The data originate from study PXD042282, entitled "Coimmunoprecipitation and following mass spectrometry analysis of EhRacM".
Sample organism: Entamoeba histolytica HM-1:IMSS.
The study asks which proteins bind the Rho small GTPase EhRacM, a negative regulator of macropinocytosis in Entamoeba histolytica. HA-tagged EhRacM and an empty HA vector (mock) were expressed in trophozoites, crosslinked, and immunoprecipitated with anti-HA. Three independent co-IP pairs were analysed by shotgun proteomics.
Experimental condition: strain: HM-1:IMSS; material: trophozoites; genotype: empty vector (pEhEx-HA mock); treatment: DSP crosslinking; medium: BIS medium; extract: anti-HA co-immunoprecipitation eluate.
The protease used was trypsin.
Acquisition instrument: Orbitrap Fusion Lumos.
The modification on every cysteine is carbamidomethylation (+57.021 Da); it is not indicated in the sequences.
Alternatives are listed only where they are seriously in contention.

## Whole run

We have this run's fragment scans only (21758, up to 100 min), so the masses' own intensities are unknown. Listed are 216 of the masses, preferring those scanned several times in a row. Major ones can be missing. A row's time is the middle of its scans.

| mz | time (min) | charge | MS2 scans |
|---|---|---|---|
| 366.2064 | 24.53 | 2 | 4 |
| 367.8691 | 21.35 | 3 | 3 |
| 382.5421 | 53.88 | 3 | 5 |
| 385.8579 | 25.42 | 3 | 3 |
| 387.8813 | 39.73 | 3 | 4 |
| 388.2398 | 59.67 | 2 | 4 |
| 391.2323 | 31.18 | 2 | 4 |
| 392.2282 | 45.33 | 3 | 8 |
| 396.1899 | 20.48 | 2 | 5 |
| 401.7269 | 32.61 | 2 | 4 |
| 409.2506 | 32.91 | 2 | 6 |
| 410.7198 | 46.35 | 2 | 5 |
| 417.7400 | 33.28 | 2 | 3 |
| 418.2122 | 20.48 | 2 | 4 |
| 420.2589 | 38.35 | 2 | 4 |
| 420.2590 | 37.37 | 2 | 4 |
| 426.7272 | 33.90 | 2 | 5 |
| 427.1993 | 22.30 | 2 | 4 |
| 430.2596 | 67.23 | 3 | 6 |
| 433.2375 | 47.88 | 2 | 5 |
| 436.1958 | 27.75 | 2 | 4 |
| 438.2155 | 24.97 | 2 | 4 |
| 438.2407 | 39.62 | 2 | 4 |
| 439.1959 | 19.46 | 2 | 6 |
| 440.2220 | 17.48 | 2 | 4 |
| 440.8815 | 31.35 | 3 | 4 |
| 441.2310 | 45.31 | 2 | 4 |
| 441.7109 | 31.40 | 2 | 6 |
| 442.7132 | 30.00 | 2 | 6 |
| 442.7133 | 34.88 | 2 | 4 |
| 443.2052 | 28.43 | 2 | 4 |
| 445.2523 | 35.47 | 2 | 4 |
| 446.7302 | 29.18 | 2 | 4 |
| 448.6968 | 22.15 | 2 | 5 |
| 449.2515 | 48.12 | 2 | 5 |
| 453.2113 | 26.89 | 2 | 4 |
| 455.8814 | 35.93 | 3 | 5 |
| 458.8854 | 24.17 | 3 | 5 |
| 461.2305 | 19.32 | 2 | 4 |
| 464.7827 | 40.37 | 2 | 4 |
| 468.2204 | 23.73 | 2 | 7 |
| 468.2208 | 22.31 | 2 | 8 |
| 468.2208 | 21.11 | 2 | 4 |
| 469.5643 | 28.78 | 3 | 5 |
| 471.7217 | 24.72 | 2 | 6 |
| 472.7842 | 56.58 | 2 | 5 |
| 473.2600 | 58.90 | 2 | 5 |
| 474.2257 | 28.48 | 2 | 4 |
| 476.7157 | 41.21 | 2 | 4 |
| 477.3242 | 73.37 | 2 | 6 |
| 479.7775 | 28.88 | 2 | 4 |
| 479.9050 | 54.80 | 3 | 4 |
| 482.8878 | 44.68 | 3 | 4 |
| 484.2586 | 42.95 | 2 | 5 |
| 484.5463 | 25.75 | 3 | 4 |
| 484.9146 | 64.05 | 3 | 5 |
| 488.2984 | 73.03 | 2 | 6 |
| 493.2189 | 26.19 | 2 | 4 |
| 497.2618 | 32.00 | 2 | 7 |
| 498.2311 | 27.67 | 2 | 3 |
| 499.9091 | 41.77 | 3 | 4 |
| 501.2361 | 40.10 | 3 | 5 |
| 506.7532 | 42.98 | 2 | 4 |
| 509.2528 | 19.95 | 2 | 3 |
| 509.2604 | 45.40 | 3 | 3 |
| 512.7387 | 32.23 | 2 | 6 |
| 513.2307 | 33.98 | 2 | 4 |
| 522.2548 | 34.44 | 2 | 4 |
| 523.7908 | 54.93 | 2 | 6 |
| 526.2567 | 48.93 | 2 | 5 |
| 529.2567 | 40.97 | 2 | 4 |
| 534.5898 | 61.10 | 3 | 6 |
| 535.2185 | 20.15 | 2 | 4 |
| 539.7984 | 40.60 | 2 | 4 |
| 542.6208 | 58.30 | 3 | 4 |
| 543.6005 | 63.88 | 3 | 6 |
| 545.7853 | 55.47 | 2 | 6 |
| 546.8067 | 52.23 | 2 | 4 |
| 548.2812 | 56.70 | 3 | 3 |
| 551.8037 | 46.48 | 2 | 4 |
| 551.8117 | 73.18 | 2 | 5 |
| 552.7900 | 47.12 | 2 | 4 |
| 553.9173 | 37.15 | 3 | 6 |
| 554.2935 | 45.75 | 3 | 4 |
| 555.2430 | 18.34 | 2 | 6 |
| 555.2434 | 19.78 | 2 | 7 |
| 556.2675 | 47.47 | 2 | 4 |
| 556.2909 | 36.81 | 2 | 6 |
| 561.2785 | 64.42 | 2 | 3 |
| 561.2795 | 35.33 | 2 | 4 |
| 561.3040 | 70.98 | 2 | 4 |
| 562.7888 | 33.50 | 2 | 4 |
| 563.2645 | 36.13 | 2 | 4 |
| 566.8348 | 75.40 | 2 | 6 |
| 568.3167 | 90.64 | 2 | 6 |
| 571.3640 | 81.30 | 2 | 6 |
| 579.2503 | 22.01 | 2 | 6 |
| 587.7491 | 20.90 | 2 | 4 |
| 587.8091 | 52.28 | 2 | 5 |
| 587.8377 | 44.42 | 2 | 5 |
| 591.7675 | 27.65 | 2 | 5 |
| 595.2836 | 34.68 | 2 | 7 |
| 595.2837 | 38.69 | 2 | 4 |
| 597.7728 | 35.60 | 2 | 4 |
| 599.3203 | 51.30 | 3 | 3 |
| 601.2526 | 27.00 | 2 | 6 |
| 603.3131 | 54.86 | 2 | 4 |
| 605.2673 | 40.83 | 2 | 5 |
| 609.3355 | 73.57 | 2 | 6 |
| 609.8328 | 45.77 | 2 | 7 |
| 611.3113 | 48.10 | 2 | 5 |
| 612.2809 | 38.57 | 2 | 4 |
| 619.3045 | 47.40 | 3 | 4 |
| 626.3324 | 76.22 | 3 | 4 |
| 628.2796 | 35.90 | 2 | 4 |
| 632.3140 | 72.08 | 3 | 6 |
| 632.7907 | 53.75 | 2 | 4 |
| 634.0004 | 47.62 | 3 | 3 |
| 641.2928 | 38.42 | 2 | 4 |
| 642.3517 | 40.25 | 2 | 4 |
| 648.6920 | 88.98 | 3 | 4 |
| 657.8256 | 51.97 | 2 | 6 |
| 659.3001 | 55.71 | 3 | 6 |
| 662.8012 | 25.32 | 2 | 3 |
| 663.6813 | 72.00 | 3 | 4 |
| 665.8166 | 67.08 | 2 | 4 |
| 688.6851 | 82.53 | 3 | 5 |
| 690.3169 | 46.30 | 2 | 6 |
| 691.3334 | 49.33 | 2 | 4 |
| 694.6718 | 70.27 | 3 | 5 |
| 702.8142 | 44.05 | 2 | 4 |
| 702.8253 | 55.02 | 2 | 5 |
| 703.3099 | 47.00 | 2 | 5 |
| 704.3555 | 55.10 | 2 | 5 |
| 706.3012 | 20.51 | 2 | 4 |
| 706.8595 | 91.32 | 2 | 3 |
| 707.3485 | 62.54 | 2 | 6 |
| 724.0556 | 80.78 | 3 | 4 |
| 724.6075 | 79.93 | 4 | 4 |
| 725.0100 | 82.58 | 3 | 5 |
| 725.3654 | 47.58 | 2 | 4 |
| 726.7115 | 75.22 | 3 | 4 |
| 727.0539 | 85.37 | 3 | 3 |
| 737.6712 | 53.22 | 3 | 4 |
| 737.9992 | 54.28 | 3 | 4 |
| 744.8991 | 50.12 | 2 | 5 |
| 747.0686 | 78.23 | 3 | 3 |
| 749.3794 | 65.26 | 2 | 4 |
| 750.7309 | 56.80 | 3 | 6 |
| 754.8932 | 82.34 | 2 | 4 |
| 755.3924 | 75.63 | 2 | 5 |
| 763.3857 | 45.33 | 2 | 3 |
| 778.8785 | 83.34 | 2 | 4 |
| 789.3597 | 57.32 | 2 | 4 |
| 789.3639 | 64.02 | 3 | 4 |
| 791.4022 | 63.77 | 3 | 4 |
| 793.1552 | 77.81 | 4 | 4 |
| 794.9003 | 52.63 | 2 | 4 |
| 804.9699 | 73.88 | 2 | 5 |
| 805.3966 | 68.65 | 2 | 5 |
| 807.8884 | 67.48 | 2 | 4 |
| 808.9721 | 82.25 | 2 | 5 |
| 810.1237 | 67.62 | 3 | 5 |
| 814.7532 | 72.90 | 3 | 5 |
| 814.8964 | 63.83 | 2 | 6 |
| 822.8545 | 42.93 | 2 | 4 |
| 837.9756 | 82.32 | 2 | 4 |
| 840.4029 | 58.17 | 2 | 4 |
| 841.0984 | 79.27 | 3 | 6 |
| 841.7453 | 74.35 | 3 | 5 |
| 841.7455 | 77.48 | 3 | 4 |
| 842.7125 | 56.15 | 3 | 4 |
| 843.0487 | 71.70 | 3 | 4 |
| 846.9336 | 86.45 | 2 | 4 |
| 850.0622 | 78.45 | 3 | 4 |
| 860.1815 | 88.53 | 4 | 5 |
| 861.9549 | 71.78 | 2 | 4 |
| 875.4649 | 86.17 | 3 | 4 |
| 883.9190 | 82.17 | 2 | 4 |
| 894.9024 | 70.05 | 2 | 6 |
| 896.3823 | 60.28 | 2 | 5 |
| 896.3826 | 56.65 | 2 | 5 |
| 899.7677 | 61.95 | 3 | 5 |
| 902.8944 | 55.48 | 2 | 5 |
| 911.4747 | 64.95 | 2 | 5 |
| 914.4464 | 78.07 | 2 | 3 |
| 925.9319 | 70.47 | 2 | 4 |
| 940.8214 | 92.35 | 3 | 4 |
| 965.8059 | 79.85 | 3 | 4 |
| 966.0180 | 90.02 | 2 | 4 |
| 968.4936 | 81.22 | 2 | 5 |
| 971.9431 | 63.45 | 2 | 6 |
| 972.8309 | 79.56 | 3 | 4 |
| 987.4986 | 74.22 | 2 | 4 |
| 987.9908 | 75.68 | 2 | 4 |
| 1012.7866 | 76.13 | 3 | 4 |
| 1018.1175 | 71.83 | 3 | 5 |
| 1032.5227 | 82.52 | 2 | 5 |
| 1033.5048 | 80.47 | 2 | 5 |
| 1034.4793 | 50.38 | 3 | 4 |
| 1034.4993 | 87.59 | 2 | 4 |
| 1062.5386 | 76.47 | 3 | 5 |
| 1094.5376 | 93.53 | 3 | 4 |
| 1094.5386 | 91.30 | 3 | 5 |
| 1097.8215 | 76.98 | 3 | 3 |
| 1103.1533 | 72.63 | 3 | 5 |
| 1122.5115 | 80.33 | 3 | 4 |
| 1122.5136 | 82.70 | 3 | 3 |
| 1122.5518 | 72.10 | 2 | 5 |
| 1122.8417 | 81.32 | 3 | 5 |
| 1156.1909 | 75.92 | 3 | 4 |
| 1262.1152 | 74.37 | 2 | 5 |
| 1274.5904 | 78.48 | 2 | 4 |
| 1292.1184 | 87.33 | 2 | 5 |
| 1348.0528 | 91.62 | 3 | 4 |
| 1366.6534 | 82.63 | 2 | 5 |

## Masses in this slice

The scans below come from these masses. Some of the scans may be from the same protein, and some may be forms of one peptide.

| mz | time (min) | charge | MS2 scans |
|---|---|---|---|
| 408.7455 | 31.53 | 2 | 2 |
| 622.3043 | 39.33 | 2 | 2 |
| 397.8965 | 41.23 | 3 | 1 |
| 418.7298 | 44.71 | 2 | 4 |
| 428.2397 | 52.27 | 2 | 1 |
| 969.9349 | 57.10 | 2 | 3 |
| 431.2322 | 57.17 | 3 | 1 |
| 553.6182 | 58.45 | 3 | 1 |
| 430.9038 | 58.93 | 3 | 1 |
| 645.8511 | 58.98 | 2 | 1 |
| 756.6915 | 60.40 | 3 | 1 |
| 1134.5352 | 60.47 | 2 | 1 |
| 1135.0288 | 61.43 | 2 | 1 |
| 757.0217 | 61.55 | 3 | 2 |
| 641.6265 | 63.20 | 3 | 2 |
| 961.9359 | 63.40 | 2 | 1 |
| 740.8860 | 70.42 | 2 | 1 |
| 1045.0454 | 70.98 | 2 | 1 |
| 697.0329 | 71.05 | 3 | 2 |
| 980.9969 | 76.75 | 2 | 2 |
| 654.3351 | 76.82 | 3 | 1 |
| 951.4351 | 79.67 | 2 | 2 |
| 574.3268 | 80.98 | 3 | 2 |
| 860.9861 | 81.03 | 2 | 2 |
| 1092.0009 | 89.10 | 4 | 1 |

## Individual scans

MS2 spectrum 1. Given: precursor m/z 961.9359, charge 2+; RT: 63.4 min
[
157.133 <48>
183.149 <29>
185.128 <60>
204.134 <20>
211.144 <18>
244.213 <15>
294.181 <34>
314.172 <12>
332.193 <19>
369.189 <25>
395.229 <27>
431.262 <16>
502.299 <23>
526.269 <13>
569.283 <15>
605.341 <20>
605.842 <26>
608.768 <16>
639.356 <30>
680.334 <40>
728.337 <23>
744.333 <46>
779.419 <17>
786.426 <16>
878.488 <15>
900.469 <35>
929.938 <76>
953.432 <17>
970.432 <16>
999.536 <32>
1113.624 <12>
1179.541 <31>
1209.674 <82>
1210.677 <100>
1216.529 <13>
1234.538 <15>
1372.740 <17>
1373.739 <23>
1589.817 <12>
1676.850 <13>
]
Ions assigned:
y2 +FK	294.181
y3 +T	395.229
y4 +M	526.269
y7 +YTY	953.432
y9 +PE	1179.541
b3 +RPD	369.189
b6 +M[+15.9949]LD	744.333
b8 +PE	970.432
b10 +YT	1234.538
b6-64	680.334
b10-18	1216.529
b10-18^2	608.768
p-64^2	929.938
Candidate sequences: {"RPDM[+15.9949]LDPEYTYMTFK": "99%"}
Protein: PPi-type phosphoenolpyruvate carboxykinase 2 (PEPCK2, C4M1E4) (or a close relative)
Probable co-eluting peptide: LAESGIDNSCSASSEYPIVNFHAVQGK (3+, m/z 960.79): b2 185.128, y2 204.134, b3 314.172, y3 332.193, y4 431.262, y5 502.299, y6 639.356, y7 786.426, y8 900.469, y9 999.536, y11 1209.674, y12 1372.740

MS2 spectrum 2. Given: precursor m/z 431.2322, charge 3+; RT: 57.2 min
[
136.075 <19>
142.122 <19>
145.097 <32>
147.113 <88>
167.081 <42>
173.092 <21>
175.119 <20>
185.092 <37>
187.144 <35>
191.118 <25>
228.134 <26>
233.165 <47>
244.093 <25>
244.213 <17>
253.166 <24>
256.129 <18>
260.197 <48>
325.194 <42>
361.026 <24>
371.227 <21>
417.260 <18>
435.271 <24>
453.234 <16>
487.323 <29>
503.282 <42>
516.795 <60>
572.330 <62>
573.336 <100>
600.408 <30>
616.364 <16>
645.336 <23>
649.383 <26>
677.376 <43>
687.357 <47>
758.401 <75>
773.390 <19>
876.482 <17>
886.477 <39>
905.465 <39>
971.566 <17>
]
Ions assigned:
y1 +R	175.119
y3 +FL	435.271
y4 +H	572.330
y5 +N[+0.9840]	687.357
y6 +A	758.401
y7 +F	905.465
y7^2	453.234
y3-18	417.260
a2	187.144
Candidate sequences: {"ITTAFAN[+0.9840]HFLR": "99%"}
Protein: PPi-type phosphoenolpyruvate carboxykinase 2 (PEPCK2, C4M1E4) (or a close relative)

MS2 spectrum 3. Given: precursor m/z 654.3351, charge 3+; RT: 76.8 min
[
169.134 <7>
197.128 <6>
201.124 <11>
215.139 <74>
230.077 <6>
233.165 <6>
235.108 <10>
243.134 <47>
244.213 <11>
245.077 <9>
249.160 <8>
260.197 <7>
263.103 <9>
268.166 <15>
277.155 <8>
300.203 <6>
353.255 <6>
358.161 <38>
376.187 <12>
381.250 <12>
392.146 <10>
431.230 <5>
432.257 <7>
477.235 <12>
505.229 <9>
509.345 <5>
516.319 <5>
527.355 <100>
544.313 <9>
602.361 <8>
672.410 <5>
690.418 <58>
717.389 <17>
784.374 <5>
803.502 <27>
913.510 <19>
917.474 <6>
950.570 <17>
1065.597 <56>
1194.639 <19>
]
Ions assigned:
y4	432.257
y6 +AV	602.361
y7 +D	717.389
y9 +PV	913.510
b2 +IS	201.124
b7	784.374
Candidate sequences: {"ISDEEPLYTPVDAVLSGR": "90%"}
Protein: PPi-type phosphoenolpyruvate carboxykinase 2 (PEPCK2, C4M1E4) (or a close relative)
Probable co-eluting peptide: IEDFIYPGLLK (2+, m/z 654.37): b2 243.134, y2 260.197, b3 358.161, b4 505.229, y5 527.355, y6 690.418, y7 803.502, y8 950.570, y9 1065.597, y10 1194.639

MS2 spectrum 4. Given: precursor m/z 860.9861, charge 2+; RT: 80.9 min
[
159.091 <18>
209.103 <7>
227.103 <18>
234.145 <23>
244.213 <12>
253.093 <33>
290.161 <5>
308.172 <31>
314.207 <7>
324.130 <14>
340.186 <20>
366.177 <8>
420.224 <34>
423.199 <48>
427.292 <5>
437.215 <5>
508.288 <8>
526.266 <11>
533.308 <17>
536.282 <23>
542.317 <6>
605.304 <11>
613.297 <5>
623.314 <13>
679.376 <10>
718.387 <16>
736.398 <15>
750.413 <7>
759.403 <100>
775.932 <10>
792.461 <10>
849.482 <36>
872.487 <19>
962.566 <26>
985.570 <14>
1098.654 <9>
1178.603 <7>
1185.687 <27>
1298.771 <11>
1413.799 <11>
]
Ions assigned:
y2 +SK	234.145
y3 +W	420.224
y4 +I	533.308
y6 +PE	759.403
y7 +I	872.487
y8 +L	985.570
y9 +L	1098.654
y10 +S	1185.687
y11 +I	1298.771
y12 +D	1413.799
y13^2 +H	775.932
b3 +VAH	308.172
b4 +D	423.199
b5 +I	536.282
b6 +S	623.314
b7 +L	736.398
b8 +L	849.482
b9 +I	962.566
b3-18	290.161
b6-18	605.304
b7-18	718.387
a5	508.288
internal-AH	209.103
internal-PE	227.103
internal-HD	253.093
internal-ISL	314.207
internal-AHD	324.130
internal-IPE	340.186
internal-HDI	366.177
internal-ISLL	427.292
internal-AHDI	437.215
internal-PEIW	526.266
internal-PEIWS	613.297
imm W	159.091
Candidate sequences: {"VAHDISLLIPEIWSK": "99%"}
Protein: PPi-type phosphoenolpyruvate carboxykinase 2 (PEPCK2, C4M1E4) (or a close relative)

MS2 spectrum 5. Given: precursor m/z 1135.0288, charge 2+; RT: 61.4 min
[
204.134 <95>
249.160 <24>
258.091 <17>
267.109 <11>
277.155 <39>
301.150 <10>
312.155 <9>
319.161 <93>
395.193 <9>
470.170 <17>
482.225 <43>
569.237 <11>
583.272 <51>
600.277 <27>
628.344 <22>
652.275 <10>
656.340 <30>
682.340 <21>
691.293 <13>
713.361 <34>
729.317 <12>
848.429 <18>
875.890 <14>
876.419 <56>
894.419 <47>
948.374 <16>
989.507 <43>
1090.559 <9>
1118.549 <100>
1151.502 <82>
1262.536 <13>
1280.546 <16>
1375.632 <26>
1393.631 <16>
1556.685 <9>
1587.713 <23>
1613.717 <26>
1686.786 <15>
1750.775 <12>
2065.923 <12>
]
Ions assigned:
y2 +GK	204.134
y3 +N[+0.9840]	319.161
y4 +Y	482.225
y5 +T	583.272
y6 +V	682.340
y8 +PD	894.419
y10 +PC	1151.502
y11 +E	1280.546
y12 +L	1393.631
y13 +Y	1556.685
y14 +G	1613.717
y15 +H	1750.775
y15^2	875.890
b2 +YL	277.155
b5 +IEH	656.340
b6 +G	713.361
b7 +Y	876.419
b8 +L	989.507
b9 +E	1118.549
b11 +PC	1375.632
b13 +PD	1587.713
b14 +V	1686.786
b17 +TYN[+0.9840]	2065.923
y3-18	301.150
y11-18	1262.536
a2	249.160
a5	628.344
a7	848.429
a9	1090.559
internal-PC	258.091
internal-EH	267.109
internal-PDV	312.155
internal-PCPD	470.170
internal-PCPDV	569.237
internal-PDVTYN[+0.9840]	691.293
Candidate sequences: {"YLIEHGYLEPCPDVTYN[+0.9840]GK": "99%"}
Protein: PPi-type phosphoenolpyruvate carboxykinase 2 (PEPCK2, C4M1E4) (or a close relative)

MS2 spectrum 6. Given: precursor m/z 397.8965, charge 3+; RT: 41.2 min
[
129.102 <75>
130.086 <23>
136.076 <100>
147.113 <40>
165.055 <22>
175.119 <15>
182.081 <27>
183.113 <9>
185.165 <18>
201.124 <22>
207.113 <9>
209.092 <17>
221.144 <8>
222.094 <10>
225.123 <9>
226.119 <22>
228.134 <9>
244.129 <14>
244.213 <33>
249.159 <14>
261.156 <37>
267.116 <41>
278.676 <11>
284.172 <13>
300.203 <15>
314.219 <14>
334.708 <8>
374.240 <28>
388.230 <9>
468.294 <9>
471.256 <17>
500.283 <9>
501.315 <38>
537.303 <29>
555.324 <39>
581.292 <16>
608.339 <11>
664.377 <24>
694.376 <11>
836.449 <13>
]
Ions assigned:
y1 +K	147.113
y2 +N	261.156
y3 +L	374.240
y4 +Y	537.303
y5 +A	608.339
y7 +DL	836.449
b2 +LN	228.134
b4 +KD	471.256
y1-18	129.102
y1-17	130.086
y2-17	244.129
imm Y	136.076
Candidate sequences: {"LNKDLAYLNK": "99%"}
Protein: PPi-type phosphoenolpyruvate carboxykinase 2 (PEPCK2, C4M1E4) (or a close relative)

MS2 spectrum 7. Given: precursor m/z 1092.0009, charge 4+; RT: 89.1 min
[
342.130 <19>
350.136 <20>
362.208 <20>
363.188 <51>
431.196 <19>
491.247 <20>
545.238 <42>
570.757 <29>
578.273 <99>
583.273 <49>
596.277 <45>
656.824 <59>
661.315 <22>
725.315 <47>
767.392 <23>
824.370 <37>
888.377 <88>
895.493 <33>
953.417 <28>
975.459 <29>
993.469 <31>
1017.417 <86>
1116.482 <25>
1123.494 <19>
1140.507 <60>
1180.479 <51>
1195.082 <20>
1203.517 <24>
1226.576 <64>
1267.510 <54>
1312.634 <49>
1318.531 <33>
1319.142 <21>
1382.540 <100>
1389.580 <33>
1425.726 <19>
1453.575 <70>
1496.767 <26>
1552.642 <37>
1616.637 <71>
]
Ions assigned:
y3 +TDK	363.188
y4 +Q	491.247
y5 +S	578.273
y6 +M[+15.9949]	725.315
y7 +Y	888.377
y8 +E	1017.417
y9 +Y	1180.479
y10 +S	1267.510
y11 +D	1382.540
y12 +A	1453.575
y13 +Y	1616.637
b3 +TLF	362.208
b10	1140.507
b21^2	1226.576
y6-64	661.315
y8-64	953.417
y9-64	1116.482
y10-64	1203.517
y12-64	1389.580
y13-64	1552.642
b10-17	1123.494
b17-17^2	975.459
internal-PED	342.130
internal-SVM[+31.9898]	350.136
internal-PELQD	583.273
Candidate sequences: {"TLFSMPNSVM[+31.9898]PEDFLKPELQDLAIYADSYEYM[+15.9949]SQTDK": "35%", "another sequence or form": "65%"}
Protein: PPi-type phosphoenolpyruvate carboxykinase 2 (PEPCK2, C4M1E4) (or a close relative), if the peptide is right

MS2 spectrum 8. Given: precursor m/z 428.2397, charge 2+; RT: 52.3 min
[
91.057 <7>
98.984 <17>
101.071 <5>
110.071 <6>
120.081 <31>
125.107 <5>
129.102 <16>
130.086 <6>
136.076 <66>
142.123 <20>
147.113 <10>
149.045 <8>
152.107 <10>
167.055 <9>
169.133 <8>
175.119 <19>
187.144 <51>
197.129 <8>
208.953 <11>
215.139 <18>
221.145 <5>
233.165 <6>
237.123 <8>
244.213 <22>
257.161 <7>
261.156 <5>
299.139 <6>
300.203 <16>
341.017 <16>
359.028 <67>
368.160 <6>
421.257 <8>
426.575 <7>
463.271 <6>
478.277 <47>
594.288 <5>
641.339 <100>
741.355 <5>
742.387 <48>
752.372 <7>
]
Ions assigned:
y1 +R	175.119
y3 +FV	421.257
y4 +G	478.277
y5 +Y	641.339
y6 +T	742.387
b2 +LT	215.139
y2-17	257.161
b2-18	197.129
a2	187.144
internal-YGF	368.160
imm F	120.081
imm Y	136.076
Candidate sequences: {"LTYGFVR": "99%"}
Protein: Zinc transporter, putative (EHI_069990, C4MA64)

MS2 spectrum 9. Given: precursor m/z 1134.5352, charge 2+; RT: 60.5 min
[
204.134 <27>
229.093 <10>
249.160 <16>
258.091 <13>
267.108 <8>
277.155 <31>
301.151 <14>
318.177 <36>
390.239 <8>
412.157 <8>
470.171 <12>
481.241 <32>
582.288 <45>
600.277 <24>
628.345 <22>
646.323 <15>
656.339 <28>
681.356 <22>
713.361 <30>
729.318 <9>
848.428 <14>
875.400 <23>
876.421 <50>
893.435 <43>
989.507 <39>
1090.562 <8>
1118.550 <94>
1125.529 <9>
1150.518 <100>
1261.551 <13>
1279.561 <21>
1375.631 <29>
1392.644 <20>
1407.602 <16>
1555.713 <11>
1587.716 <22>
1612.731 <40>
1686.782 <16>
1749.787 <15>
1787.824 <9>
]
Compared with scan 5, this peptide measures about 0.99 Da lighter. Shared peaks include scan 5's b6, b7, b8, b9, b11, b13, b14 and y2. Shifted by that mass: scan 5's y3 to 318.177, y4 to 481.241, y5 to 582.288, y6 to 681.356, y8 to 893.435.
Ions assigned:
y2 +GK	204.134
y3 +N	318.177
y4 +Y	481.241
y5 +T	582.288
y6 +V	681.356
y8 +PD	893.435
y10 +PC	1150.518
y11 +E	1279.561
y12 +L	1392.644
y13 +Y	1555.713
y14 +G	1612.731
y15 +H	1749.787
y15^2	875.400
b2 +YL	277.155
b3 +I	390.239
b5 +EH	656.339
b6 +G	713.361
b7 +Y	876.421
b8 +L	989.507
b9 +E	1118.550
b11 +PC	1375.631
b13 +PD	1587.716
b14 +V	1686.782
b15 +T	1787.824
y3-17	301.151
y11-18	1261.551
a2	249.160
a5	628.345
a7	848.428
a9	1090.562
p-18^2	1125.529
internal-PC	258.091
internal-EH	267.108
internal-PCPD	470.171
Candidate sequences: {"YLIEHGYLEPCPDVTYNGK": "99%"}
Protein: PPi-type phosphoenolpyruvate carboxykinase 2 (PEPCK2, C4M1E4) (or a close relative)

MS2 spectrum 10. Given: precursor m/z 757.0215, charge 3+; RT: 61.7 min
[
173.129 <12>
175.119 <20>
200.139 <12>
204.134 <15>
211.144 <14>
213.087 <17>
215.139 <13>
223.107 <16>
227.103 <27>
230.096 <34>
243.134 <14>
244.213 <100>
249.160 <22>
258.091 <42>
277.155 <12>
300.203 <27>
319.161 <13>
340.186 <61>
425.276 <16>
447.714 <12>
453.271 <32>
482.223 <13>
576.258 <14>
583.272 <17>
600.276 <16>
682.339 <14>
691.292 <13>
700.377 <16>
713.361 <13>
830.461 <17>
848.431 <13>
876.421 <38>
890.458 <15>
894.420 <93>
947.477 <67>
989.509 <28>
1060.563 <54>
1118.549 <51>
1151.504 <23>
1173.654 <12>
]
Same neutral mass as scan 5, in a different charge state and at about the same time. Recurring here: scan 5's b9, y2, y3, y4, y5, y6, y8 and y10.
Ions assigned:
y2 +GK	204.134
y3 +N[+0.9840]	319.161
y4 +Y	482.223
y5 +T	583.272
y6 +V	682.339
y8 +PD	894.420
y8^2	447.714
y10 +PC	1151.504
y10^2	576.258
b2 +YL	277.155
b6	713.361
b7 +Y	876.421
b8 +L	989.509
b9 +E	1118.549
a2	249.160
a7	848.431
internal-LEP	340.186
internal-PDVTYN[+0.9840]	691.292
Candidate sequences: {"YLIEHGYLEPCPDVTYN[+0.9840]GK": "99%"}
Protein: PPi-type phosphoenolpyruvate carboxykinase 2 (PEPCK2, C4M1E4) (or a close relative)

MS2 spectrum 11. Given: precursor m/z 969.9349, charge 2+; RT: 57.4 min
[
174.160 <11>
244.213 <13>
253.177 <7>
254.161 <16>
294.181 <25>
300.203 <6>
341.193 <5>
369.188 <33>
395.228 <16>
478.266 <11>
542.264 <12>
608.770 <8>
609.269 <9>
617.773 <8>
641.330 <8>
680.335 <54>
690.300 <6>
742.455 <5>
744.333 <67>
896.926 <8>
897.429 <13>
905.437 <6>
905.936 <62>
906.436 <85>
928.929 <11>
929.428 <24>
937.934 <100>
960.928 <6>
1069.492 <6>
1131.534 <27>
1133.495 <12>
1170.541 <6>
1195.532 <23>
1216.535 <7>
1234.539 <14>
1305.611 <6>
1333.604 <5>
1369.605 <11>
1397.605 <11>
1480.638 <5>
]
Relative to scan 1, the neutral mass is about 16.00 Da heavier. Shared peaks include that scan's b3, b6, b10, y2 and y3. Moved by the same mass: scan 1's y4 to 542.264, y9 to 1195.532.
Ions assigned:
y2 +FK	294.181
y3 +T	395.228
y4 +M[+15.9949]	542.264
y9	1195.532
b2 +RP	254.161
b3 +D	369.188
b6 +M[+15.9949]LD	744.333
b9 +PEY	1133.495
b10 +T	1234.539
b10^2	617.773
b11 +Y	1397.605
y4-64	478.266
y5-64	641.330
y7-64	905.437
y9-64	1131.534
b6-64	680.335
b8-64	906.436
b9-64	1069.492
b10-64	1170.541
b10-18	1216.535
b10-18^2	608.770
b11-64	1333.604
b11-18^2	690.300
b12-64	1480.638
a3	341.193
a11	1369.605
p-64^2	937.934
p-18^2	960.928
b10-18^2+i	609.269
Candidate sequences: {"RPDM[+15.9949]LDPEYTYM[+15.9949]TFK": "99%"}
Protein: PPi-type phosphoenolpyruvate carboxykinase 2 (PEPCK2, C4M1E4) (or a close relative)

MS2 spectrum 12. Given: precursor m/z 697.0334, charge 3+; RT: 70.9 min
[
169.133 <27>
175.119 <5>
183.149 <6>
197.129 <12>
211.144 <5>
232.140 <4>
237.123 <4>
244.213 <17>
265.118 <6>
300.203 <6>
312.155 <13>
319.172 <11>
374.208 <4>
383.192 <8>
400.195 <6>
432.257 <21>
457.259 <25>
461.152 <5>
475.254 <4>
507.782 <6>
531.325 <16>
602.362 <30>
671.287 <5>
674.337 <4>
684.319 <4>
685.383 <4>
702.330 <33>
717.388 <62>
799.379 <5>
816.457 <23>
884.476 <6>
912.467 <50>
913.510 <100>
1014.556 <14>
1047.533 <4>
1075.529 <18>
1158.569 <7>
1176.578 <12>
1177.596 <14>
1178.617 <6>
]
Compared with scan 3, this peptide measures about 128.09 Da heavier. Shared peaks include that scan's y4, y6, y7 and y9. Moved by the same mass: scan 3's b7 to 912.467 (b8 here).
Ions assigned:
y1 +R	175.119
y2 +G	232.140
y3 +S	319.172
y4 +L	432.257
y5 +V	531.325
y6 +A	602.362
y7 +D	717.388
y8 +V	816.457
y9 +P	913.510
y9^2	457.259
y10 +T	1014.556
y10^2	507.782
b6	702.330
b7 +P	799.379
b7^2	400.195
b8 +L	912.467
b9 +Y	1075.529
b10 +T	1176.578
y13-18^2	685.383
b6-18	684.319
b10-18	1158.569
a6	674.337
a8	884.476
a9	1047.533
internal-PV-28	169.133
internal-PL-28	183.149
internal-PV	197.129
internal-PL	211.144
internal-YT-28	237.123
internal-YT	265.118
internal-PVD	312.155
internal-PLY	374.208
internal-PVDA	383.192
internal-SDEE	461.152
internal-PLYT	475.254
Candidate sequences: {"KISDEEPLYTPVDAVLSGR": "99%"}
Protein: PPi-type phosphoenolpyruvate carboxykinase 2 (PEPCK2, C4M1E4) (or a close relative)

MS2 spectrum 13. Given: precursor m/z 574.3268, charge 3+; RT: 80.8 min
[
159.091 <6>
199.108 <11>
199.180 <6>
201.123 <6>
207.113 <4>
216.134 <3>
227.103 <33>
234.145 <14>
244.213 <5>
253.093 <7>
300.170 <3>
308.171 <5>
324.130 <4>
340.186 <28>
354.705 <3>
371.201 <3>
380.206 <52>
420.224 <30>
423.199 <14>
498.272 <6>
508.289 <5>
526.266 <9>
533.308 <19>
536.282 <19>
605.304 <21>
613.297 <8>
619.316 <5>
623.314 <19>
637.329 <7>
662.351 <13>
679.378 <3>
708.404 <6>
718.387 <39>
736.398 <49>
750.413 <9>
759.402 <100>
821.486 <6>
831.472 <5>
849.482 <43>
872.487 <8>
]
Same neutral mass as scan 4, at another charge and at about the same time. The peaks in common include scan 4's b6, b7, b8, y2, y3, y4, y6 and y7.
Ions assigned:
y2 +SK	234.145
y3 +W	420.224
y4 +I	533.308
y5 +E	662.351
y6 +P	759.402
y6^2	380.206
y7 +I	872.487
b3 +VAH	308.171
b4 +D	423.199
b5 +I	536.282
b6 +S	623.314
b7 +L	736.398
b8 +L	849.482
y2-18	216.134
y6-18^2	371.201
b6-18	605.304
b7-18	718.387
b8-18	831.472
a5	508.289
a7	708.404
a8	821.486
internal-PE-28	199.108
internal-IS	201.123
internal-PE	227.103
internal-HD	253.093
internal-IW	300.170
internal-AHD	324.130
internal-IPE	340.186
internal-PEIW	526.266
internal-PEIWS	613.297
imm W	159.091
Candidate sequences: {"VAHDISLLIPEIWSK": "99%"}
Protein: PPi-type phosphoenolpyruvate carboxykinase 2 (PEPCK2, C4M1E4) (or a close relative)

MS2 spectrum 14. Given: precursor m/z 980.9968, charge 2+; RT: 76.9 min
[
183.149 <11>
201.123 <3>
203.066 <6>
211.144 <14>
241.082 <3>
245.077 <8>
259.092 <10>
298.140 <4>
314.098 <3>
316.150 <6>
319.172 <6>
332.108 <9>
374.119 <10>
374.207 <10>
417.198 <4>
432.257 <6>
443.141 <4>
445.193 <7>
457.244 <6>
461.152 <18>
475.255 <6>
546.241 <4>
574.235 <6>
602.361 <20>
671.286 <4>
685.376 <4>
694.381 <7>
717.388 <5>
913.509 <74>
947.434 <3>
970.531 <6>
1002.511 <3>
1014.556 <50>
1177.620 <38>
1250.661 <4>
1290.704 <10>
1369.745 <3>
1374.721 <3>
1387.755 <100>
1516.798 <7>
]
The same neutral mass as scan 3, at another charge and at about the same time. The peaks in common include that scan's b2, y4, y6, y7 and y9.
Ions assigned:
y3 +SGR	319.172
y4 +L	432.257
y6 +AV	602.361
y7 +D	717.388
y9 +PV	913.509
y10 +T	1014.556
y11 +Y	1177.620
y12 +L	1290.704
y13 +P	1387.755
y13^2	694.381
y14 +E	1516.798
b2 +IS	201.123
b3 +D	316.150
b4 +E	445.193
b5 +E	574.235
b6 +P	671.286
b8 +LY	947.434
y13-18	1369.745
y13-18^2	685.376
b3-18	298.140
a4	417.198
a5	546.241
internal-PL-28	183.149
internal-SD	203.066
internal-PL	211.144
internal-EE-18	241.082
internal-DE	245.077
internal-EE	259.092
internal-SDE-18	314.098
internal-SDE	332.108
internal-DEE	374.119
internal-PLY	374.207
internal-SDEE	461.152
internal-PLYT	475.255
Candidate sequences: {"ISDEEPLYTPVDAVLSGR": "99%"}
Protein: PPi-type phosphoenolpyruvate carboxykinase 2 (PEPCK2, C4M1E4) (or a close relative)

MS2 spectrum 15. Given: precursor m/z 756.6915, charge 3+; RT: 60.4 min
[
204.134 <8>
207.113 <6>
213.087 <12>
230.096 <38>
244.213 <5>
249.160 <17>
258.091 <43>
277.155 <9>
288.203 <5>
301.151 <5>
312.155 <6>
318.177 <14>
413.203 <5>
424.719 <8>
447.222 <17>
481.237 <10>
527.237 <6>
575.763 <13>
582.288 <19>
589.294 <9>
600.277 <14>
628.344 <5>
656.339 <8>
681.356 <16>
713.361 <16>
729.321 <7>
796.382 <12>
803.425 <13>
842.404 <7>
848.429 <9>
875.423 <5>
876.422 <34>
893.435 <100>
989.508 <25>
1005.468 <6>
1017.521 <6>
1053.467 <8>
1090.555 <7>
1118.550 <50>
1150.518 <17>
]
Same neutral mass as scan 9, in a different charge state and at about the same time. Shared peaks include scan 9's b9, y2, y3, y4, y5, y6, y8 and y10.
Ions assigned:
y2 +GK	204.134
y3 +N	318.177
y4 +Y	481.237
y5 +T	582.288
y6 +V	681.356
y7 +D	796.382
y8 +P	893.435
y8^2	447.222
y9 +C	1053.467
y9^2	527.237
y10 +P	1150.518
y10^2	575.763
b2 +YL	277.155
b5 +IEH	656.339
b6 +G	713.361
b7 +Y	876.422
b8 +L	989.508
b9 +E	1118.550
y3-17	301.151
y8-18	875.423
a2	249.160
a5	628.344
a7	848.429
a9	1090.555
internal-PD	213.087
internal-PC-28	230.096
internal-PC	258.091
internal-PDV	312.155
internal-PDVT	413.203
Candidate sequences: {"YLIEHGYLEPCPDVTYNGK": "99%"}
Protein: PPi-type phosphoenolpyruvate carboxykinase 2 (PEPCK2, C4M1E4) (or a close relative)

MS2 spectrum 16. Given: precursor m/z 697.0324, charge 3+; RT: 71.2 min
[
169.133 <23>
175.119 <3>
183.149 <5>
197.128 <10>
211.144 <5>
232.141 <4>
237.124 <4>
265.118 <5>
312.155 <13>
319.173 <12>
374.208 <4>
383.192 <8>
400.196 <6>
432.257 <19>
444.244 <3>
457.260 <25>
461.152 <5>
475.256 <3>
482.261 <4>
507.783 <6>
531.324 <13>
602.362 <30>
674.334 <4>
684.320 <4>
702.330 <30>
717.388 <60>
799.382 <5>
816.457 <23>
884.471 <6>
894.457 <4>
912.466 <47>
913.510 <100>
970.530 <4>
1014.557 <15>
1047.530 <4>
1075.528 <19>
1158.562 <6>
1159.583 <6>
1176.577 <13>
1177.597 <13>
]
Same precursor as scan 12 and at about the same time. Shared peaks include scan 12's y5, y6, y7, y8, y9, y9^2, y10 and y10^2.
Ions assigned:
y1 +R	175.119
y2 +G	232.141
y3 +S	319.173
y4 +L	432.257
y5 +V	531.324
y6 +A	602.362
y7 +D	717.388
y8 +V	816.457
y9 +P	913.510
y9^2	457.260
y10 +T	1014.557
y10^2	507.783
b4	444.244
b6 +EE	702.330
b7 +P	799.382
b7^2	400.196
b8 +L	912.466
b9 +Y	1075.528
b10 +T	1176.577
b6-18	684.320
b8-18	894.457
b10-18	1158.562
a6	674.334
a8	884.471
a9	1047.530
internal-PV-28	169.133
internal-PL-28	183.149
internal-PV	197.128
internal-PL	211.144
internal-YT-28	237.124
internal-YT	265.118
internal-PVD	312.155
internal-PLY	374.208
internal-PVDA	383.192
internal-SDEE	461.152
internal-PLYT	475.256
internal-PVDAV	482.261
Candidate sequences: {"KISDEEPLYTPVDAVLSGR": "99%"}
Protein: PPi-type phosphoenolpyruvate carboxykinase 2 (PEPCK2, C4M1E4) (or a close relative)

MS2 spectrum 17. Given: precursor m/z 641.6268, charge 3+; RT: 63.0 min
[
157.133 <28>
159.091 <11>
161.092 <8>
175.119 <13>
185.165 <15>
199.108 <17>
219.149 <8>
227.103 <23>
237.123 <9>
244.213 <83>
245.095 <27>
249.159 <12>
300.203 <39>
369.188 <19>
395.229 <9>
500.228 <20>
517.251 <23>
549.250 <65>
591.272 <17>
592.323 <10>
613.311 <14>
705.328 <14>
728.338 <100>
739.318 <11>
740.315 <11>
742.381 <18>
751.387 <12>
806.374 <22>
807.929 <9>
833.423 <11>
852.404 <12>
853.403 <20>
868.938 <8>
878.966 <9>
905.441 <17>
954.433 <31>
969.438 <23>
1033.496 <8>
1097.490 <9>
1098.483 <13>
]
Relative to scan 11, the neutral mass is about 16.00 Da lighter. The peaks in common include scan 11's b3 and y3. Shifted by that mass: scan 11's b6 to 728.338.
Ions assigned:
y3 +TFK	395.229
y5 +YM[+15.9949]	705.328
y6 +T	806.374
y7 +Y	969.438
y8 +E	1098.483
b3 +RPD	369.188
b4 +M	500.228
b5 +L	613.311
b6 +D	728.338
b8 +PE	954.433
y6-64	742.381
y7-64	905.441
Candidate sequences: {"RPDMLDPEYTYM[+15.9949]TFK": "99%"}
Protein: PPi-type phosphoenolpyruvate carboxykinase 2 (PEPCK2, C4M1E4) (or a close relative)

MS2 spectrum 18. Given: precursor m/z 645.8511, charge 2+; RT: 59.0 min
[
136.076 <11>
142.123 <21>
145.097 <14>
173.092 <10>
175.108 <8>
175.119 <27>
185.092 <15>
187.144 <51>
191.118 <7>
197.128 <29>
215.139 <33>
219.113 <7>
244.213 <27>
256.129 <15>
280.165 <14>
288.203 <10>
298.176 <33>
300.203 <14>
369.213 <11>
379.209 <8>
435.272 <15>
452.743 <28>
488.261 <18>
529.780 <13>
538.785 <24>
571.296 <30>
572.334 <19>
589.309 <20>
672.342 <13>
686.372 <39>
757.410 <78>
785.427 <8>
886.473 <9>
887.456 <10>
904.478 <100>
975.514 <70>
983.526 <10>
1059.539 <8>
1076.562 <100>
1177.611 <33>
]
Against scan 2, this peptide measures about 0.99 Da lighter. Recurring here: that scan's y1, y3 and y4. Shifted by that mass, divided by the ion's charge: scan 2's y5 to 686.372, y6 to 757.410, y7 to 904.478, y7^2 to 452.743.
Ions assigned:
y1 +R	175.119
y2 +L	288.203
y3 +F	435.272
y4 +H	572.334
y5 +N	686.372
y6 +A	757.410
y6^2	379.209
y7 +F	904.478
y7^2	452.743
y8 +A	975.514
y8^2	488.261
y9 +T	1076.562
y9^2	538.785
y10 +T	1177.611
y10^2	589.309
b2 +IT	215.139
y7-17	887.456
y9-17	1059.539
y9-18^2	529.780
b2-18	197.128
b3-18	298.176
b4-18	369.213
a2	187.144
internal-TA-28	145.097
internal-TA	173.092
internal-AF-28	191.118
internal-AF	219.113
Candidate sequences: {"ITTAFANHFLR": "99%"}
Protein: PPi-type phosphoenolpyruvate carboxykinase 2 (PEPCK2, C4M1E4) (or a close relative)

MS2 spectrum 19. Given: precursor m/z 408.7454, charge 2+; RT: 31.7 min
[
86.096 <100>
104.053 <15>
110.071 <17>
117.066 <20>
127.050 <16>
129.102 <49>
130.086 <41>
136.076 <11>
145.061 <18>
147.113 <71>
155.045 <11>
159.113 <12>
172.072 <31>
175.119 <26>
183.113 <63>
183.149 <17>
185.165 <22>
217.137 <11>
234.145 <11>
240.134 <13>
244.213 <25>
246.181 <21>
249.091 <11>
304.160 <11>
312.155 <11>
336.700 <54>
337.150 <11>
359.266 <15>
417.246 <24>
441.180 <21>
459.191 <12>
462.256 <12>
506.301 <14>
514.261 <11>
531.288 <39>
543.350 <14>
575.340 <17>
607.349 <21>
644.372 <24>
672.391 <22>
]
Ions assigned:
y1 +K	147.113
y1-18	129.102
y1-17	130.086
a2	185.165
imm L/I	86.096
Candidate sequences: {"LVETLNK": "40%", "another sequence or form": "60%"}
Protein: PPi-type phosphoenolpyruvate carboxykinase 2 (PEPCK2, C4M1E4), if the peptide is right

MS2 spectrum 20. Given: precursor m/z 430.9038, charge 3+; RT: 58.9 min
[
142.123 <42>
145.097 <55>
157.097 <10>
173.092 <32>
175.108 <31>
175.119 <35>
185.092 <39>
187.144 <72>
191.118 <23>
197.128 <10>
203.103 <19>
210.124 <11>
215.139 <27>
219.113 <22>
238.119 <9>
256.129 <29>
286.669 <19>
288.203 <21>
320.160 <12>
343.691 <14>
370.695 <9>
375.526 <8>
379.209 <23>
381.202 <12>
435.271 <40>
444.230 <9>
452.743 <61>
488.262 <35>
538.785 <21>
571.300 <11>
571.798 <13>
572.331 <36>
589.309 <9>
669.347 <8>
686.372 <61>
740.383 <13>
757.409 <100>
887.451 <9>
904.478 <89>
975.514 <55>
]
The same neutral mass as scan 18, in a different charge state and at about the same time. Recurring here: scan 18's y6, y6^2, y7, y7^2, y8, y8^2, y9^2 and y10^2.
Ions assigned:
y1 +R	175.119
y2 +L	288.203
y3 +F	435.271
y4 +H	572.331
y4^2	286.669
y5 +N	686.372
y5^2	343.691
y6 +A	757.409
y6^2	379.209
y7 +F	904.478
y7^2	452.743
y8 +A	975.514
y8^2	488.262
y9^2 +T	538.785
y10^2 +T	589.309
b2 +IT	215.139
y5-17	669.347
y6-17	740.383
y6-17^2	370.695
y7-17	887.451
y7-17^2	444.230
b2-18	197.128
a2	187.144
internal-TA-28	145.097
internal-TA	173.092
internal-TT-28	175.108
internal-TT-18	185.092
internal-AF-28	191.118
internal-TT	203.103
internal-AF	219.113
internal-TAF	320.160
Candidate sequences: {"ITTAFANHFLR": "99%"}
Protein: PPi-type phosphoenolpyruvate carboxykinase 2 (PEPCK2, C4M1E4) (or a close relative)

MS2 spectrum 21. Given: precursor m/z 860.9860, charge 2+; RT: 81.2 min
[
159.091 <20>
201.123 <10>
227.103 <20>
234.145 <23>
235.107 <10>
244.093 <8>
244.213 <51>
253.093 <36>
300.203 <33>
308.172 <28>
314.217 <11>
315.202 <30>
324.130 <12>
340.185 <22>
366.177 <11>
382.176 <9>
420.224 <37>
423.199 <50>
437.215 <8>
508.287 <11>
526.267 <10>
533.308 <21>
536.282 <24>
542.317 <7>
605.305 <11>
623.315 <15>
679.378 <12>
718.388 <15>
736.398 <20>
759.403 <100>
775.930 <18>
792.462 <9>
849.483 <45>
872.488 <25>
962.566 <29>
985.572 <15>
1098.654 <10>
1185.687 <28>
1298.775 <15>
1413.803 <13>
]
Same precursor as scan 4 and at about the same time. Shared peaks include scan 4's y6, y7, y8, y9, y10, y11, y12 and y13^2.
Ions assigned:
y2 +SK	234.145
y3 +W	420.224
y4 +I	533.308
y6 +PE	759.403
y7 +I	872.488
y8 +L	985.572
y9 +L	1098.654
y10 +S	1185.687
y11 +I	1298.775
y12 +D	1413.803
y13^2 +H	775.930
b3 +VAH	308.172
b4 +D	423.199
b5 +I	536.282
b6 +S	623.315
b7 +L	736.398
b8 +L	849.483
b9 +I	962.566
b6-18	605.305
b7-18	718.388
a5	508.287
internal-IS	201.123
internal-PE	227.103
internal-HD	253.093
internal-AHD	324.130
internal-IPE	340.185
internal-HDI	366.177
internal-AHDI	437.215
internal-PEIW	526.267
imm W	159.091
Candidate sequences: {"VAHDISLLIPEIWSK": "99%"}
Protein: PPi-type phosphoenolpyruvate carboxykinase 2 (PEPCK2, C4M1E4) (or a close relative)

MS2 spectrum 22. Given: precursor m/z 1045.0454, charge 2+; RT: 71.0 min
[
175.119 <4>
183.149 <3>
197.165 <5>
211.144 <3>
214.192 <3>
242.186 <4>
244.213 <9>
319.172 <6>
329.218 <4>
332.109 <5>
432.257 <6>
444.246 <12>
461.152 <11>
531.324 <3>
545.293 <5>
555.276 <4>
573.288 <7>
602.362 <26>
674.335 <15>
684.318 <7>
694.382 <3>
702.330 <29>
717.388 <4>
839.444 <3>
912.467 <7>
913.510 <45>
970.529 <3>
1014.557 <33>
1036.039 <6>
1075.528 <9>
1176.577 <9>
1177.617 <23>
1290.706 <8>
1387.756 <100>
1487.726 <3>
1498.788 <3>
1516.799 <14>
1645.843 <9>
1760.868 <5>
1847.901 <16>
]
The same neutral mass as scan 16, in a different charge state and at about the same time. Shared peaks include scan 16's y1, y3, y4, y5, y6, y7, y9 and y10.
Ions assigned:
y1 +R	175.119
y3 +SG	319.172
y4 +L	432.257
y5 +V	531.324
y6 +A	602.362
y7 +D	717.388
y9 +PV	913.510
y10 +T	1014.557
y11 +Y	1177.617
y12 +L	1290.706
y13 +P	1387.756
y13^2	694.382
y14 +E	1516.799
y15 +E	1645.843
y16 +D	1760.868
y17 +S	1847.901
b2 +KI	242.186
b3 +S	329.218
b4 +D	444.246
b5 +E	573.288
b6 +E	702.330
b8 +PL	912.467
b9 +Y	1075.528
b10 +T	1176.577
b13 +PVD	1487.726
y14-18	1498.788
b5-18	555.276
b6-18	684.318
a2	214.192
a5	545.293
a6	674.335
p-18^2	1036.039
internal-PL-28	183.149
internal-PL	211.144
internal-SDE	332.109
internal-SDEE	461.152
Candidate sequences: {"KISDEEPLYTPVDAVLSGR": "98%"}
Protein: PPi-type phosphoenolpyruvate carboxykinase 2 (PEPCK2, C4M1E4) (or a close relative)

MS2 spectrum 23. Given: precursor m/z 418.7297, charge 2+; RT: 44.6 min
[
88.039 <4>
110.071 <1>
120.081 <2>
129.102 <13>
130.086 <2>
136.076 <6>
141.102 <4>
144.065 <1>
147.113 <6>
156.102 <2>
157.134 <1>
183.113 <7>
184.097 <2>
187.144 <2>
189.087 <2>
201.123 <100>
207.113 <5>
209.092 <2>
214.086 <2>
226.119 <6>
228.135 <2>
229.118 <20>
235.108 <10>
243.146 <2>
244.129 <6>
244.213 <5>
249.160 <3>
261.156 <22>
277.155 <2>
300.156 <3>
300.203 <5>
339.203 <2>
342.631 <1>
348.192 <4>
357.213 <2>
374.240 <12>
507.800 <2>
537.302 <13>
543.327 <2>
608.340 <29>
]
Compared with scan 6, the neutral mass is about 355.22 Da lighter. The peaks in common include scan 6's y1, y2, y3, y4 and y5.
Ions assigned:
y1 +K	147.113
y2 +N	261.156
y3 +L	374.240
y4 +Y	537.302
y5 +A	608.340
b2 +DL	229.118
b3 +A	300.156
y1-18	129.102
y1-17	130.086
y2-18	243.146
y2-17	244.129
y3-17	357.213
a1	88.039
a2	201.123
internal-AY-28	207.113
internal-LN	228.135
internal-AY	235.108
internal-YL-28	249.160
internal-YL	277.155
internal-LAY	348.192
imm Y	136.076
Candidate sequences: {"DLAYLNK": "99%"}
Protein: PPi-type phosphoenolpyruvate carboxykinase 2 (PEPCK2, C4M1E4) (or a close relative)

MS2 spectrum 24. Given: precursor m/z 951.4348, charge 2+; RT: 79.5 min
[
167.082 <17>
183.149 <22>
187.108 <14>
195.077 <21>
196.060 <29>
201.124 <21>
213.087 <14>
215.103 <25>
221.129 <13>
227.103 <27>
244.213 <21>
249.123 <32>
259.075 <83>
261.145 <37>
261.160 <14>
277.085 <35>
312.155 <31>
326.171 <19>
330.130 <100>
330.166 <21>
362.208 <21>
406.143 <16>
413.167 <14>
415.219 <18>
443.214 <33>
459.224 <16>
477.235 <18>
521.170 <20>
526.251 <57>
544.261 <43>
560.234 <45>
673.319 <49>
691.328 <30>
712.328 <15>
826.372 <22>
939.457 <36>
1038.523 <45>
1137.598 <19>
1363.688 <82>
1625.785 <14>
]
Ions assigned:
y5	712.328
y6 +N	826.372
y7 +L	939.457
y8 +V	1038.523
y9 +V	1137.598
y11 +PE	1363.688
y13 +FD	1625.785
b2 +EM[+15.9949]	277.085
b2-64	213.087
b2-18	259.075
b3-18	406.143
b4-18	521.170
internal-PEV	326.171
Candidate sequences: {"EM[+15.9949]FDPEVVLNSEWYK": "99%"}
Protein: PPi-type phosphoenolpyruvate carboxykinase 2 (PEPCK2, C4M1E4) (or a close relative)

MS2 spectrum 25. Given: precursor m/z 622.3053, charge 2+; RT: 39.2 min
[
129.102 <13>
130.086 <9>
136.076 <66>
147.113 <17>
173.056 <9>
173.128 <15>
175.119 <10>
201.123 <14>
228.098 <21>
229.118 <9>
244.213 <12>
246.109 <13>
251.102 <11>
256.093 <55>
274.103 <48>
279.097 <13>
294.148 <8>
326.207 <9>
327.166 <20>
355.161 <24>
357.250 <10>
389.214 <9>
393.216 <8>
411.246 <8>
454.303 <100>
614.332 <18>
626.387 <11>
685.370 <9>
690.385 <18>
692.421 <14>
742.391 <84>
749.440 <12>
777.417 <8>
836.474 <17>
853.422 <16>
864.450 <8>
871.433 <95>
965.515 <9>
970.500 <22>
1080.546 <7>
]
Ions assigned:
y1 +K	147.113
y3 +PL	357.250
y4 +P	454.303
y5 +C	614.332
y6 +A	685.370
y7 +G	742.391
y8 +E	871.433
y9 +V	970.500
b2 +DG	173.056
b3 +T	274.103
y1-18	129.102
y1-17	130.086
y8-18	853.422
b3-18	256.093
b4-18	355.161
a3	246.109
internal-TV-28	173.128
internal-TV	201.123
internal-VE	229.118
Candidate sequences: {"DGTVEGACPPLK": "99%"}
Protein: PPi-type phosphoenolpyruvate carboxykinase 2 (PEPCK2, C4M1E4) (or a close relative)

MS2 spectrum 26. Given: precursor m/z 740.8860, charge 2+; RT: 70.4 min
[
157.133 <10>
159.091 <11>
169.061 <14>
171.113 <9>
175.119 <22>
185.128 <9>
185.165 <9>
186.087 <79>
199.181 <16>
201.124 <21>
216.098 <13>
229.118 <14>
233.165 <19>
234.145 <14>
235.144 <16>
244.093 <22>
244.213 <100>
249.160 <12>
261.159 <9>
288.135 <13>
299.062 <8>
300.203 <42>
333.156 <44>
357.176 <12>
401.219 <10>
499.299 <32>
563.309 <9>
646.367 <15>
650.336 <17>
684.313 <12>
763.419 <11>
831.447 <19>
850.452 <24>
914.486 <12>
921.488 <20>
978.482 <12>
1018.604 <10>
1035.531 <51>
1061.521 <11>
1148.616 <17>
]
Ions assigned:
y2 +SK	234.145
y5 +SLE	563.309
y6 +S	650.336
y7 +L	763.419
y8 +S	850.452
y9 +A	921.488
y10 +N	1035.531
y11 +I	1148.616
b2 +AN	186.087
b3 +F	333.156
b2-17	169.061
Candidate sequences: {"ANFINASLSSLESK": "99%"}
Protein: ATPase, AAA family protein (EHI_141040, C4M511)

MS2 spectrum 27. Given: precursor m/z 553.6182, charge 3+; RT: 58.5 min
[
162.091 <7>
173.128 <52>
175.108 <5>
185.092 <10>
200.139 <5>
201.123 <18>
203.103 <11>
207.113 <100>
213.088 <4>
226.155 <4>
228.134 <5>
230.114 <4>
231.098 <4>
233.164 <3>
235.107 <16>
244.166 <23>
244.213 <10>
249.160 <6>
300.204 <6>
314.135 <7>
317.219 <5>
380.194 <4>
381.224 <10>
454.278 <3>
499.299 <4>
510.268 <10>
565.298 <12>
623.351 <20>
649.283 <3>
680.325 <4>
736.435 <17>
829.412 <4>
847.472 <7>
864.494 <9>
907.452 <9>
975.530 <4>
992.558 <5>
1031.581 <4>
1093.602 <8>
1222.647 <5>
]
Ions assigned:
y2 +PK	244.166
y3 +H	381.224
y4 +E	510.268
y5 +L	623.351
y6 +L	736.435
y7 +Q	864.494
y8 +Q	992.558
y9 +T	1093.602
y10 +E	1222.647
b2 +SF	235.107
y2-18	226.155
y7-17	847.472
y8-17	975.530
b6-18	649.283
a2	207.113
internal-TT-28	175.108
internal-TT-18	185.092
internal-TT	203.103
internal-TE-18	213.088
internal-TQ	230.114
internal-TE	231.098
internal-LEH	380.194
Candidate sequences: {"SFTTETQQLLEHPK": "99%"}
Protein: Zinc transporter, putative (EHI_069990, C4MA64)

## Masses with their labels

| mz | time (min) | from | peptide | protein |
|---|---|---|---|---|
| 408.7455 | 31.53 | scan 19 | LVETLNK (only a guess) | PEPCK2, if the peptide is right |
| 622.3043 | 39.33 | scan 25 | DGTVEGACPPLK | PEPCK2 (or a close relative) |
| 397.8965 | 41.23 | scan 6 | LNKDLAYLNK | PEPCK2 (or a close relative) |
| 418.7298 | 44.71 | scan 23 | DLAYLNK | PEPCK2 (or a close relative) |
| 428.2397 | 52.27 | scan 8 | LTYGFVR | Zinc transporter, putative (C4MA64) |
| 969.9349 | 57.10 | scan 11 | RPDM[+15.9949]LDPEYTYM[+15.9949]TFK | PEPCK2 (or a close relative) |
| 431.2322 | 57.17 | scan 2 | ITTAFAN[+0.9840]HFLR | PEPCK2 (or a close relative) |
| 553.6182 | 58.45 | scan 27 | SFTTETQQLLEHPK | Zinc transporter, putative (C4MA64) |
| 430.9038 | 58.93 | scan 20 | ITTAFANHFLR | PEPCK2 (or a close relative) |
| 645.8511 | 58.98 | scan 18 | ITTAFANHFLR | PEPCK2 (or a close relative) |
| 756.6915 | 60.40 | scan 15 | YLIEHGYLEPCPDVTYNGK | PEPCK2 (or a close relative) |
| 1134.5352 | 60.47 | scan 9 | YLIEHGYLEPCPDVTYNGK | PEPCK2 (or a close relative) |
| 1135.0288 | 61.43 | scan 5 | YLIEHGYLEPCPDVTYN[+0.9840]GK | PEPCK2 (or a close relative) |
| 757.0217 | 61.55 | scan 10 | YLIEHGYLEPCPDVTYN[+0.9840]GK | PEPCK2 (or a close relative) |
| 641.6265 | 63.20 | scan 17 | RPDMLDPEYTYM[+15.9949]TFK | PEPCK2 (or a close relative) |
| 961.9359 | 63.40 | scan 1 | RPDM[+15.9949]LDPEYTYMTFK | PEPCK2 (or a close relative) |
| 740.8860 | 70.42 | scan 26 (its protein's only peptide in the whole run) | ANFINASLSSLESK | ATPase, AAA family protein (C4M511) (rests on one peptide) |
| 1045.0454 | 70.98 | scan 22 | KISDEEPLYTPVDAVLSGR | PEPCK2 (or a close relative) |
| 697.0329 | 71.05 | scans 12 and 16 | KISDEEPLYTPVDAVLSGR | PEPCK2 (or a close relative) |
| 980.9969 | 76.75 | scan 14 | ISDEEPLYTPVDAVLSGR | PEPCK2 (or a close relative) |
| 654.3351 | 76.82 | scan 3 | ISDEEPLYTPVDAVLSGR | PEPCK2 (or a close relative) |
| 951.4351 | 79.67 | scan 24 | EM[+15.9949]FDPEVVLNSEWYK | PEPCK2 (or a close relative) |
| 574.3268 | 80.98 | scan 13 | VAHDISLLIPEIWSK | PEPCK2 (or a close relative) |
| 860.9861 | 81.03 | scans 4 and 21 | VAHDISLLIPEIWSK | PEPCK2 (or a close relative) |
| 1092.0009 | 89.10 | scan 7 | TLFSMPNSVM[+31.9898]PEDFLKPELQDLAIYADSYEYM[+15.9949]SQTDK (only a guess) | PEPCK2 (or a close relative), if the peptide is right |

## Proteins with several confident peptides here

- Scans 1, 2, 3, 4, 5, 6, 9, 10, 11, 12, 13, 14, 15, 16, 17, 18, 20, 21, 22, 23, 24 and 25: 10 peptides of PPi-type phosphoenolpyruvate carboxykinase 2 (PEPCK2, C4M1E4). These scans cover residues 786-800, 807-825, 922-936, 946-964, 975-985, 1031-1042, 1065-1079 and 1093-1102 of its 1153 residues. Each could also come from a close relative. Scans 7 and 19 may belong here too.
- Scans 8 and 27: 2 peptides of Zinc transporter, putative (EHI_069990, C4MA64). These scans cover residues 36-49 and 120-126 of its 439 residues.